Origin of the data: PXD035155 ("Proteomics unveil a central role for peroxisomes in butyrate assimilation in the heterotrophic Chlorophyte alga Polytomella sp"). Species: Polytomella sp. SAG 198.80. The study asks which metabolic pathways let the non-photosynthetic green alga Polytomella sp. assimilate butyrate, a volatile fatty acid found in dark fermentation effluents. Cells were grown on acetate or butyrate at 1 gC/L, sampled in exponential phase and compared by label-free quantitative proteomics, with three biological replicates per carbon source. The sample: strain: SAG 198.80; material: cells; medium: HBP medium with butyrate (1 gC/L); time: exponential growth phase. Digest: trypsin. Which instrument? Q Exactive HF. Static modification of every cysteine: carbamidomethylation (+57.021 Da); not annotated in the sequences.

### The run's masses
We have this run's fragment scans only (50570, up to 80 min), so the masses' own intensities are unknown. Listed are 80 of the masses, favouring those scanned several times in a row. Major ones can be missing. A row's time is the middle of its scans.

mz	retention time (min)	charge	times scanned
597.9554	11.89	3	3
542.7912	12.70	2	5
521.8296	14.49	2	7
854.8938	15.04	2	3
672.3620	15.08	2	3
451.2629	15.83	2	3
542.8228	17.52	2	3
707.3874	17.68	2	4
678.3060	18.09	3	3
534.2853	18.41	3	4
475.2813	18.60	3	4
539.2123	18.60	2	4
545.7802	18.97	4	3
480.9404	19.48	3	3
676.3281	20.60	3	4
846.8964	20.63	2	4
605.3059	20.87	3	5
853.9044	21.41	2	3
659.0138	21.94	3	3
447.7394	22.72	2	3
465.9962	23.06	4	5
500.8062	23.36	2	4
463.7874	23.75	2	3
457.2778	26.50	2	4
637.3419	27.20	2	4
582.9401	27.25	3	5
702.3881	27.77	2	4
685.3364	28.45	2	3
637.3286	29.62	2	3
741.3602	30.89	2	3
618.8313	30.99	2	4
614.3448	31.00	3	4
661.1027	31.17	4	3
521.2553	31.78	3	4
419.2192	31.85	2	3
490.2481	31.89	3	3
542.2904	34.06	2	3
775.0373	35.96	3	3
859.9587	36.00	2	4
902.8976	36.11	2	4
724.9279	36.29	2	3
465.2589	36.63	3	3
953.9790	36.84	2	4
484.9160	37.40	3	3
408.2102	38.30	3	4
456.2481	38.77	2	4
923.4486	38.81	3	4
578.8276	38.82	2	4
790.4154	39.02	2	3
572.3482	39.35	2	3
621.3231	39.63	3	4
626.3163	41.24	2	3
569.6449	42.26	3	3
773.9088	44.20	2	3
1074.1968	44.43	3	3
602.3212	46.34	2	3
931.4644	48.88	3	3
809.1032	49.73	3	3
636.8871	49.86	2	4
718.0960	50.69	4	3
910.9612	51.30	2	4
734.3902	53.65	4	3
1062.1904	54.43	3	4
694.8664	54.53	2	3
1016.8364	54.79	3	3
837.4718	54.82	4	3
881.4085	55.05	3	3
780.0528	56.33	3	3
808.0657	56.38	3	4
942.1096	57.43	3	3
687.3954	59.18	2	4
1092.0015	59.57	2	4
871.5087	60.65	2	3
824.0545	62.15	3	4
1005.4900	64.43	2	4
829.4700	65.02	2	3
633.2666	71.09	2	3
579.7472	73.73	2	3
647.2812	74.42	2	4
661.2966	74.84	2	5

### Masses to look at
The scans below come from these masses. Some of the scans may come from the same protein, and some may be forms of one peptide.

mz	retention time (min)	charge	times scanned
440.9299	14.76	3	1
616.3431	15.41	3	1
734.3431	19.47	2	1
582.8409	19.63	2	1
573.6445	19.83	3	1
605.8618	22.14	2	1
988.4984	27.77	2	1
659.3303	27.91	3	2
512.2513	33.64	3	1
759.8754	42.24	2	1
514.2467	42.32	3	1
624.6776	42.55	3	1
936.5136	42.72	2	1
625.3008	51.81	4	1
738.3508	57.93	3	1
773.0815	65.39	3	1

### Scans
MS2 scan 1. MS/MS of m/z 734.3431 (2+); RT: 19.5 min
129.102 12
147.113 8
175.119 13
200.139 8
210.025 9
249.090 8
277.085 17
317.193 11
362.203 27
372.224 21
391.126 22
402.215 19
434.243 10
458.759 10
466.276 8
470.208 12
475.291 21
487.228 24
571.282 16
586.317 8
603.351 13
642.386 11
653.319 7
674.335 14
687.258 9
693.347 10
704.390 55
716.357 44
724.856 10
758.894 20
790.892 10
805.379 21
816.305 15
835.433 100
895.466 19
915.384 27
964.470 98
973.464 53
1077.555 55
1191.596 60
Explained peaks: y1 +K at 147.113, y4 +GSA at 362.203, y5 +L at 475.291, y6 +Q at 603.351, y7 +T at 704.390, y8 +M at 835.433, y9 +E at 964.470, y10 +L at 1077.555, y11 +N at 1191.596, b2 +M[+15.9949]E at 277.085, b3 +N at 391.126, y1-H2O at 129.102, y2-H2O at 200.139, y6-NH3 at 586.317, a2 at 249.090
Plausible peptides: {"M[+15.9949]ENLEMTQLGSAK": "confident, 99%"}
Protein: Uncharacterized protein (PPAR00522_LOCUS16354, A0A7S0V829, Polytomella parva)

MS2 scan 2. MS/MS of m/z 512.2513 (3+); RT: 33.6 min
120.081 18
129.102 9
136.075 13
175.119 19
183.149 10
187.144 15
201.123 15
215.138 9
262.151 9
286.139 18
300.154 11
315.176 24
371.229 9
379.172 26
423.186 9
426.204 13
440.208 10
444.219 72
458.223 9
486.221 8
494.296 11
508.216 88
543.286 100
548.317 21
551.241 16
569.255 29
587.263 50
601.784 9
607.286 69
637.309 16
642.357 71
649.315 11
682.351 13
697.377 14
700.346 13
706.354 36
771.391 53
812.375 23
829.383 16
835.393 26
Explained peaks: y1 +R at 175.119, y3 +GM[+15.9949] at 379.172, y4 +E at 508.216, y5 +V at 607.286, y6 +V at 706.354, y7 +E at 835.393, b2 +TL at 215.138, b4 +EN at 458.223, b5 +E at 587.263, b6 +L at 700.346, b7 +E at 829.383, y3-CH4SO at 315.176, y4-CH4SO at 444.219, y5-CH4SO at 543.286, y6-CH4SO at 642.357, y7-CH4SO at 771.391, b4-H2O at 440.208, b5-H2O at 569.255, b7-NH3 at 812.375, a2 at 187.144, internal VEG at 286.139
Plausible peptides: {"TLENELEVVEGM[+15.9949]R": "confident, 99%"}
Protein: Uncharacterized protein (PPAR00522_LOCUS16354, A0A7S0V829, Polytomella parva)

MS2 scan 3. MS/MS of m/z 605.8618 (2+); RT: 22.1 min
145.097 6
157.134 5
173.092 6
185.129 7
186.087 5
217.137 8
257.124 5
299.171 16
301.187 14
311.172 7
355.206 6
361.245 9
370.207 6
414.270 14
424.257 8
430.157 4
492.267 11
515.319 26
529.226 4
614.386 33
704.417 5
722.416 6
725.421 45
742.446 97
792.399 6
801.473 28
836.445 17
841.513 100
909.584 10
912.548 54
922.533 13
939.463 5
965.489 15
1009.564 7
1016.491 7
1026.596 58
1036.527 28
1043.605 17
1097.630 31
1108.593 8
Explained peaks: y3 +GPK at 301.187, y4 +L at 414.270, y5 +T at 515.319, y6 +V at 614.386, y7 +Q at 742.446, y8 +V at 841.513, y9 +A at 912.548, y10 +N at 1026.596, y11 +A at 1097.630, b2 +LA at 185.129, b3 +N at 299.171, b4 +A at 370.207, y7-NH3 at 725.421, y10-NH3 at 1009.564, a2 at 157.134, internal AN at 186.087, internal ANA at 257.124
Plausible peptides: {"LANAVQVTLGPK": "confident, 99%"}
Protein: Uncharacterized protein (PPAR00522_LOCUS16354, A0A7S0V829, Polytomella parva)

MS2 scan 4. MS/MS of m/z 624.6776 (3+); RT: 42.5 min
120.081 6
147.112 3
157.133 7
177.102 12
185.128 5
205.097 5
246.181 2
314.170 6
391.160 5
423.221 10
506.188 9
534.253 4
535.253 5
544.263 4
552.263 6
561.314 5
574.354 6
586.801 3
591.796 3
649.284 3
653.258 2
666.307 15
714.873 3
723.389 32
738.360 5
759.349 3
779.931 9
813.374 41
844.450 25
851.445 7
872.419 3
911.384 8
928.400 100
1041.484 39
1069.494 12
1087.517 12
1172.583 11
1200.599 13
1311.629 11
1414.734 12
Explained peaks: y1 +K at 147.112, y2 +V at 246.181, y6 at 574.354, y13++ at 723.389, y14++ +L at 779.931, y15++ +E at 844.450, b2 +AI at 185.128, b3 +E at 314.170, y13-NH3++ at 714.873, a2 at 157.133, internal FEN at 391.160, immonium F at 120.081
Plausible peptides: {"AIELPDRFENIGASLVK": "probable, 90%"}
Protein: Uncharacterized protein (PPAR00522_LOCUS16354, A0A7S0V829, Polytomella parva)

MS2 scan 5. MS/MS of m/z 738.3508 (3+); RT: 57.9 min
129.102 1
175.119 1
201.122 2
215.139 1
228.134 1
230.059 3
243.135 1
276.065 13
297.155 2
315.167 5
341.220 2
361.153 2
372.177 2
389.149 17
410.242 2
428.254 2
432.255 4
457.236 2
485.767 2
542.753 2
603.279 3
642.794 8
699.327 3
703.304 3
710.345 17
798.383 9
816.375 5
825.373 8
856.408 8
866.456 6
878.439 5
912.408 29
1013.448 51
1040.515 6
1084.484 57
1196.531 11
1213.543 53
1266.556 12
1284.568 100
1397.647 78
Explained peaks: y3 +REK at 432.255, y5 +YD at 710.345, y6 +D at 825.373, y7 +S at 912.408, y8 +T at 1013.448, y9 +A at 1084.484, y9++ at 542.753, y10 +E at 1213.543, y11 +A at 1284.568, y11++ at 642.794, y12 +I at 1397.647, y12++ at 699.327, y15++ +NSI at 856.408, b2 +CD at 276.065, b3 +L at 389.149, b6 +LNS at 703.304, y1-H2O at 129.102, y11-H2O at 1266.556, b7-H2O at 798.383, a3 at 361.153, internal SI at 201.122, internal LN at 228.134, internal LNS-H2O at 297.155, internal LNS at 315.167, internal LLN at 341.220
Plausible peptides: {"CDLLNSIIAEATSDYDREK": "confident, 99%"}
Protein: Uncharacterized protein (PPAR00522_LOCUS16354, A0A7S0V829, Polytomella parva)

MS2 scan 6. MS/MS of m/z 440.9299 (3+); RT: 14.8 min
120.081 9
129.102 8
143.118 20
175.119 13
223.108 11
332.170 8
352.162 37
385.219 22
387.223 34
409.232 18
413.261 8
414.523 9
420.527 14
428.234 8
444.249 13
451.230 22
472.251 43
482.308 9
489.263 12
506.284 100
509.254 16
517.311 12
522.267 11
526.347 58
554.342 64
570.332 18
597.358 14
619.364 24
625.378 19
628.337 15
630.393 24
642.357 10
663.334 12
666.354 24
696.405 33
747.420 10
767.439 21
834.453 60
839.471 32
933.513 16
Explained peaks: y4 at 482.308, y6 +VD at 696.405, y7 +A at 767.439, b5 at 554.342, b6 +A at 625.378, b8 +VD at 839.471, y1-H2O at 129.102, a5 at 526.347
Plausible peptides: {"RGINLAVDHVVK": "probable, 90%"}
Protein: Uncharacterized protein (PPAR00522_LOCUS16354, A0A7S0V829, Polytomella parva)

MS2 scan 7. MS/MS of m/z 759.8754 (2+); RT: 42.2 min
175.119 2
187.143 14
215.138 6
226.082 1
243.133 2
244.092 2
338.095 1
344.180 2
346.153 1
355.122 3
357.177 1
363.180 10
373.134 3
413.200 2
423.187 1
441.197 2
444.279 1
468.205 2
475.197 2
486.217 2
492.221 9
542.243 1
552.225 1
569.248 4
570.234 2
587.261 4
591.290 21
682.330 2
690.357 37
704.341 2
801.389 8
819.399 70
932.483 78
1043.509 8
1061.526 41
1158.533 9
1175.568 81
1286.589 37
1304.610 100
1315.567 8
Compared with scan 2, the neutral mass is about 16.00 Da lighter. Recurring here: that scan's b2, b5 and y1. Moved by the same mass: scan 2's y3 to 363.180, y4 to 492.221, y5 to 591.290, y6 to 690.357, y7 to 819.399.
Explained peaks: y1 +R at 175.119, y3 +GM at 363.180, y4 +E at 492.221, y5 +V at 591.290, y6 +V at 690.357, y7 +E at 819.399, y8 +L at 932.483, y9 +E at 1061.526, y10 +N at 1175.568, y11 +E at 1304.610, b2 +TL at 215.138, b3 +E at 344.180, b5 +NE at 587.261, y3-NH3 at 346.153, y4-NH3 at 475.197, y7-H2O at 801.389, y9-H2O at 1043.509, y10-NH3 at 1158.533, y11-H2O at 1286.589, b4-NH3 at 441.197, b5-NH3 at 570.234, a2 at 187.143, internal EN-H2O at 226.082, internal LE at 243.133, internal EN at 244.092, internal ENE-H2O at 355.122, internal LEN at 357.177, internal ENE at 373.134, internal LENE at 486.217
Plausible peptides: {"TLENELEVVEGMR": "confident, 99%"}
Protein: Uncharacterized protein (PPAR00522_LOCUS16354, A0A7S0V829, Polytomella parva)

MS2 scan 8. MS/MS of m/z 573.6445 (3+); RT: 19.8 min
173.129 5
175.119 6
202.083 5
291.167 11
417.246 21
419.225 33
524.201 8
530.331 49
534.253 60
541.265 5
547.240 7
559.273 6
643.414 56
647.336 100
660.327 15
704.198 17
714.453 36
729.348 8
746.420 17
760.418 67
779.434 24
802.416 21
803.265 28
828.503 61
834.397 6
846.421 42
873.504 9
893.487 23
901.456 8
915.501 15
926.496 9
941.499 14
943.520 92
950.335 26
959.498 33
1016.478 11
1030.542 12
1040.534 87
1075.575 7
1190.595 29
Explained peaks: y3 +GSK at 291.167, y5 +GA at 419.225, y6 +D at 534.253, y7 +L at 647.336, y8 +I at 760.418, y9 +I at 873.504, y12 +DDS at 1190.595, b8 at 846.421, b9 +I at 959.498, b9-H2O at 941.499, a2 at 173.129
Plausible peptides: {"VTVTKDDSIILDGAGSK": "confident, 99%"}
Protein: Uncharacterized protein (PPAR00522_LOCUS16354, A0A7S0V829, Polytomella parva)

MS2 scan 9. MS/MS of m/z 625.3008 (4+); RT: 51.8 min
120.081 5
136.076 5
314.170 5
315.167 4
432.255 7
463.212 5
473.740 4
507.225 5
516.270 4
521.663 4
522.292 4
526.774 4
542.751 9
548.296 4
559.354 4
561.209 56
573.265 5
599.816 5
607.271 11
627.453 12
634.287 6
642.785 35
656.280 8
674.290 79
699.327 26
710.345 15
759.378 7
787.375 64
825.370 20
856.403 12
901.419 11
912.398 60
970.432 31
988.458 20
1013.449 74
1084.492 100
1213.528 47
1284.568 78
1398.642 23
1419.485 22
Against scan 5, this peptide measures about 285.14 Da heavier. Shared peaks include scan 5's y8, y9, y9++, y10, y11, y11++, y12++ and y15++. Shifted by that mass: that scan's b2 to 561.209 (b4 here), b3 to 674.290 (b5 here), b6 to 988.458 (b8 here).
Explained peaks: y3 +REK at 432.255, y5 +YD at 710.345, y6 +D at 825.370, y7 +S at 912.398, y8 +T at 1013.449, y8++ at 507.225, y9 +A at 1084.492, y9++ at 542.751, y10 +E at 1213.528, y10++ at 607.271, y11 +A at 1284.568, y11++ at 642.785, y12++ +I at 699.327, y15++ +NSI at 856.403, b4 at 561.209, b5 +L at 674.290, b6 +L at 787.375, b7 +N at 901.419, b8 +S at 988.458, b5-H2O at 656.280, b8-H2O at 970.432, a6 at 759.378, internal IAE at 314.170, internal LNS at 315.167, immonium Y at 136.076
Plausible peptides: {"ERCDLLNSIIAEATSDYDREK": "confident, 99%"}
Protein: Uncharacterized protein (PPAR00522_LOCUS16354, A0A7S0V829, Polytomella parva)

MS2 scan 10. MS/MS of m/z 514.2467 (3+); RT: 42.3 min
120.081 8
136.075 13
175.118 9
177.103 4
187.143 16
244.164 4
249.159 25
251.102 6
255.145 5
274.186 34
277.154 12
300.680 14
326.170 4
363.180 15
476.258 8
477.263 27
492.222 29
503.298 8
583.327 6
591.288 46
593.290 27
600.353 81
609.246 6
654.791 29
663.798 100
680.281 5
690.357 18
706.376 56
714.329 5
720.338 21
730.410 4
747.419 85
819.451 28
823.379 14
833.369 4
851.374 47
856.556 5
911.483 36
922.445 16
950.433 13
Against scan 7, this peptide measures about 21.98 Da heavier. The peaks in common include that scan's y1, y3, y4, y5 and y6.
Explained peaks: y1 +R at 175.118, y3 +GM at 363.180, y4 +E at 492.222, y5 +V at 591.288, y6 +V at 690.357, y11++ at 663.798, y12++ +L at 720.338, b7 at 851.374, b8 +V at 950.433, y7-H2O at 823.379, y11-H2O++ at 654.791, b3-H2O at 326.170, b7-H2O at 833.369, a2 at 187.143, a8 at 922.445
Plausible peptides: {"TLENELEVVEGMR with a sodium ion in place of a proton (+21.982 Da) (unlocalised)": "probable, 90%"}
Protein: Uncharacterized protein (PPAR00522_LOCUS16354, A0A7S0V829, Polytomella parva)

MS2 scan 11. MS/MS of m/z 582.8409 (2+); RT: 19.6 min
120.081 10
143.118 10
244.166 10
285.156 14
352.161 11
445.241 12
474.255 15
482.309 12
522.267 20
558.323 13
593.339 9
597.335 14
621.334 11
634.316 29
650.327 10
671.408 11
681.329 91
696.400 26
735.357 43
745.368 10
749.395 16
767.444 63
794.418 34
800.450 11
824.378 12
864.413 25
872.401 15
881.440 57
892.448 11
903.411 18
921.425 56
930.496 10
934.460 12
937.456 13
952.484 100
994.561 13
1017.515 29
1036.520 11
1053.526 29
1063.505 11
Relative to scan 6, the neutral mass is about 156.10 Da lighter. The peaks in common include that scan's y4, y6 and y7.
Explained peaks: y4 at 482.309, y5 +D at 597.335, y6 +V at 696.400, y7 +A at 767.444, y9 +NL at 994.561, b3 +GIN at 285.156, a2 at 143.118
Plausible peptides: {"GINLAVDHVVK": "confident, 99%"}
Protein: Uncharacterized protein (PPAR00522_LOCUS16354, A0A7S0V829, Polytomella parva)
Apparently also in the isolation window: FSEELISNPK, 2+, precursor 582.30. Ions: y2 at 244.166, y4 at 445.241, y5 at 558.323, y6 at 671.408, y7 at 800.450

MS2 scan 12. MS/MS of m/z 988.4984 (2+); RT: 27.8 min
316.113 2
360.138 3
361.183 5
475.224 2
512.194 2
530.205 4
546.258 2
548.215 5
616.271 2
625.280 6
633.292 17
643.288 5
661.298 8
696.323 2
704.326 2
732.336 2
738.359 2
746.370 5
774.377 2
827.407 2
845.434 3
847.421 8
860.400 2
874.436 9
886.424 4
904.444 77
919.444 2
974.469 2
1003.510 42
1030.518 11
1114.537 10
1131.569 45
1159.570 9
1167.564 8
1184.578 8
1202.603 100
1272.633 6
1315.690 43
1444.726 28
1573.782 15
Explained peaks: y3 +GER at 361.183, y4 +N at 475.224, y5 +A at 546.258, y6 +S at 633.292, y7 +I at 746.370, y8 +T at 847.421, y9 +G at 904.444, y10 +V at 1003.510, y11 +Q at 1131.569, y12 +A at 1202.603, y13 +I at 1315.690, y14 +E at 1444.726, y15 +E at 1573.782, b6 at 661.298, b7 +I at 774.377, b8 +A at 845.434, y6-NH3 at 616.271, y9-H2O at 886.424, y11-NH3 at 1114.537, y12-H2O at 1184.578, b6-H2O at 643.288, b8-H2O at 827.407, internal TEE at 360.138
Plausible peptides: {"ISTTEEIAQVGTISANGER": "confident, 99%"}
Protein: Uncharacterized protein (PPAR00522_LOCUS16354, A0A7S0V829, Polytomella parva)

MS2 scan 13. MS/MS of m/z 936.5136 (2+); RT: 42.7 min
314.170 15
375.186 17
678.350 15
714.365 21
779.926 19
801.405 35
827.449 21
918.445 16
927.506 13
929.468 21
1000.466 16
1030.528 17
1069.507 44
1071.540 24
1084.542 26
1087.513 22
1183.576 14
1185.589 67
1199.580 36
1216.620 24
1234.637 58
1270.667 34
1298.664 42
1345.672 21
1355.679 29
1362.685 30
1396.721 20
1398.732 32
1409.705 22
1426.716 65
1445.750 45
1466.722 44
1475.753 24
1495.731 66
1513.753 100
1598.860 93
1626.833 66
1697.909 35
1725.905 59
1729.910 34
Explained peaks: y13 at 1445.750, y14++ +L at 779.926, b3 +AIE at 314.170, b9 at 1071.540, b10 +N at 1185.589, b11 +I at 1298.664, b12 +G at 1355.679, b12++ at 678.350, b13 +A at 1426.716, b14 +S at 1513.753, b15 +L at 1626.833, b16 +V at 1725.905, b13-NH3 at 1409.705, b14-H2O at 1495.731, a11 at 1270.667, a13 at 1398.732, a16 at 1697.909, precursor-H2O++ at 927.506
Plausible peptides: {"AIELPDRFENIGASLVK": "confident, 99%"}
Protein: Uncharacterized protein (PPAR00522_LOCUS16354, A0A7S0V829, Polytomella parva)

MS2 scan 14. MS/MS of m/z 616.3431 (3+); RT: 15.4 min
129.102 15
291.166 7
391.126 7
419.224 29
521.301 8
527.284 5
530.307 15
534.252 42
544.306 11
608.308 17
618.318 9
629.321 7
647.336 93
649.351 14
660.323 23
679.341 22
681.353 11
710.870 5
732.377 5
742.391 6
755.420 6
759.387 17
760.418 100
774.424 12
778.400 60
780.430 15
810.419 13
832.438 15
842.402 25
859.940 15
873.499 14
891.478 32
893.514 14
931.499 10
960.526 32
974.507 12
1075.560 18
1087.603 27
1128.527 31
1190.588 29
Relative to scan 8, the neutral mass is about 128.10 Da heavier. Shared peaks include scan 8's y3, y5, y6, y7, y8, y9 and y12. Moved by the same mass: that scan's b8 to 974.507 (b9 here), b9 to 1087.603 (b10 here).
Explained peaks: y3 +GSK at 291.166, y5 +GA at 419.224, y6 +D at 534.252, y7 +L at 647.336, y8 +I at 760.418, y9 +I at 873.499, y10 +S at 960.526, y11 +D at 1075.560, y12 +D at 1190.588, y16++ at 810.419, b9 at 974.507, b10 +I at 1087.603, b10++ at 544.306, y1-H2O at 129.102, y7-H2O at 629.321, b7-NH3 at 755.420
Plausible peptides: {"KVTVTKDDSIILDGAGSK": "confident, 99%"}
Protein: Uncharacterized protein (PPAR00522_LOCUS16354, A0A7S0V829, Polytomella parva)

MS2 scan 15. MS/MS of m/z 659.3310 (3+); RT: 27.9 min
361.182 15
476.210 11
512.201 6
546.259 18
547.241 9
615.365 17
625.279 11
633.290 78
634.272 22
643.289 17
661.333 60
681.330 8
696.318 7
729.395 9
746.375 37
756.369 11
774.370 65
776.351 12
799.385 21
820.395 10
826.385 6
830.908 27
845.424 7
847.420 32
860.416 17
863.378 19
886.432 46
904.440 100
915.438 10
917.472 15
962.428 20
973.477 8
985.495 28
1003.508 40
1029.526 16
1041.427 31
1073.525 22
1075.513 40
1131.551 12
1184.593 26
Same neutral mass as scan 12, at another charge and at about the same time. The peaks in common include scan 12's b8, y3, y5, y6, y7, y8, y9 and y10.
Explained peaks: y3 +GER at 361.182, y5 +AN at 546.259, y6 +S at 633.290, y7 +I at 746.375, y8 +T at 847.420, y9 +G at 904.440, y10 +V at 1003.508, b8 at 845.424, b9 +Q at 973.477, y9-H2O at 886.432, y10-H2O at 985.495, y12-H2O at 1184.593, b6-H2O at 643.289, b7-H2O at 756.369
Plausible peptides: {"ISTTEEIAQVGTISANGER": "probable, 90%"}
Protein: Uncharacterized protein (PPAR00522_LOCUS16354, A0A7S0V829, Polytomella parva)

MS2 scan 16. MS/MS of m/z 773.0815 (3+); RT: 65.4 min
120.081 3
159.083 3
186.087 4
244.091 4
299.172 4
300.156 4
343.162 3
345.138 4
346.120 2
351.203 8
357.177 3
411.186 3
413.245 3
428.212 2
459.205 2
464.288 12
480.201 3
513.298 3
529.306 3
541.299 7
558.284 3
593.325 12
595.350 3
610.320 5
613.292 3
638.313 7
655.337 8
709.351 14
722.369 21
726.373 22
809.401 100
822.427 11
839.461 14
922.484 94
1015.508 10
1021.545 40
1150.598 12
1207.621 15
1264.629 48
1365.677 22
Explained peaks: y3 +GFK at 351.203, y4 +L at 464.288, y5 +E at 593.325, y6 +E at 722.369, y7 +S at 809.401, y8 +I at 922.484, y9 +V at 1021.545, y10 +E at 1150.598, y11 +G at 1207.621, y12 +G at 1264.629, y13 +T at 1365.677, b2 +AN at 186.087, b3 +L at 299.172, b6 +QDI at 655.337, b7 +A at 726.373, b8 +I at 839.461, b6-NH3 at 638.313, b7-NH3 at 709.351, b8-NH3 at 822.427, internal QD at 244.091, internal DIA at 300.156, internal GGEV at 343.162, internal TGGE at 345.138, internal LQD at 357.177, internal QDIA at 428.212, internal ISEE at 459.205, immonium F at 120.081
Plausible peptides: {"ANLQDIAILTGGEVISEELGFK": "confident, 99%"}
Protein: Uncharacterized protein (PPAR00522_LOCUS16354, A0A7S0V829, Polytomella parva)

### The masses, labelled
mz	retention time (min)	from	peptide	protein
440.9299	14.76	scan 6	RGINLAVDHVVK	Uncharacterized protein (A0A7S0V829)
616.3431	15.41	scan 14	KVTVTKDDSIILDGAGSK	Uncharacterized protein (A0A7S0V829)
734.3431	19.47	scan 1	M[+15.9949]ENLEMTQLGSAK	Uncharacterized protein (A0A7S0V829)
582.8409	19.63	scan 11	GINLAVDHVVK	Uncharacterized protein (A0A7S0V829)
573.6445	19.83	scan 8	VTVTKDDSIILDGAGSK	Uncharacterized protein (A0A7S0V829)
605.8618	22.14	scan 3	LANAVQVTLGPK	Uncharacterized protein (A0A7S0V829)
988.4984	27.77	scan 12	ISTTEEIAQVGTISANGER	Uncharacterized protein (A0A7S0V829)
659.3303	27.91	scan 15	ISTTEEIAQVGTISANGER	Uncharacterized protein (A0A7S0V829)
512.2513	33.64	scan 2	TLENELEVVEGM[+15.9949]R	Uncharacterized protein (A0A7S0V829)
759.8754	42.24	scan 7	TLENELEVVEGMR	Uncharacterized protein (A0A7S0V829)
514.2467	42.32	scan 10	TLENELEVVEGMR plus a sodium ion in place of a proton (+21.982 Da), site not determined	Uncharacterized protein (A0A7S0V829)
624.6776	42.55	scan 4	AIELPDRFENIGASLVK	Uncharacterized protein (A0A7S0V829)
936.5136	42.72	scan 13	AIELPDRFENIGASLVK	Uncharacterized protein (A0A7S0V829)
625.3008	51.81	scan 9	ERCDLLNSIIAEATSDYDREK	Uncharacterized protein (A0A7S0V829)
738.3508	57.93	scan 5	CDLLNSIIAEATSDYDREK	Uncharacterized protein (A0A7S0V829)
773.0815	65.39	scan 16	ANLQDIAILTGGEVISEELGFK	Uncharacterized protein (A0A7S0V829)

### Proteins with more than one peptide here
- Scans 1, 2, 3, 4, 5, 6, 7, 8, 9, 10, 11, 12, 13, 14, 15 and 16: 12 peptides of Uncharacterized protein (PPAR00522_LOCUS16354, A0A7S0V829, Polytomella parva). These scans cover residues 50-61, 86-102, 145-156, 165-183, 209-221, 314-366 and 371-391 of its 409 residues.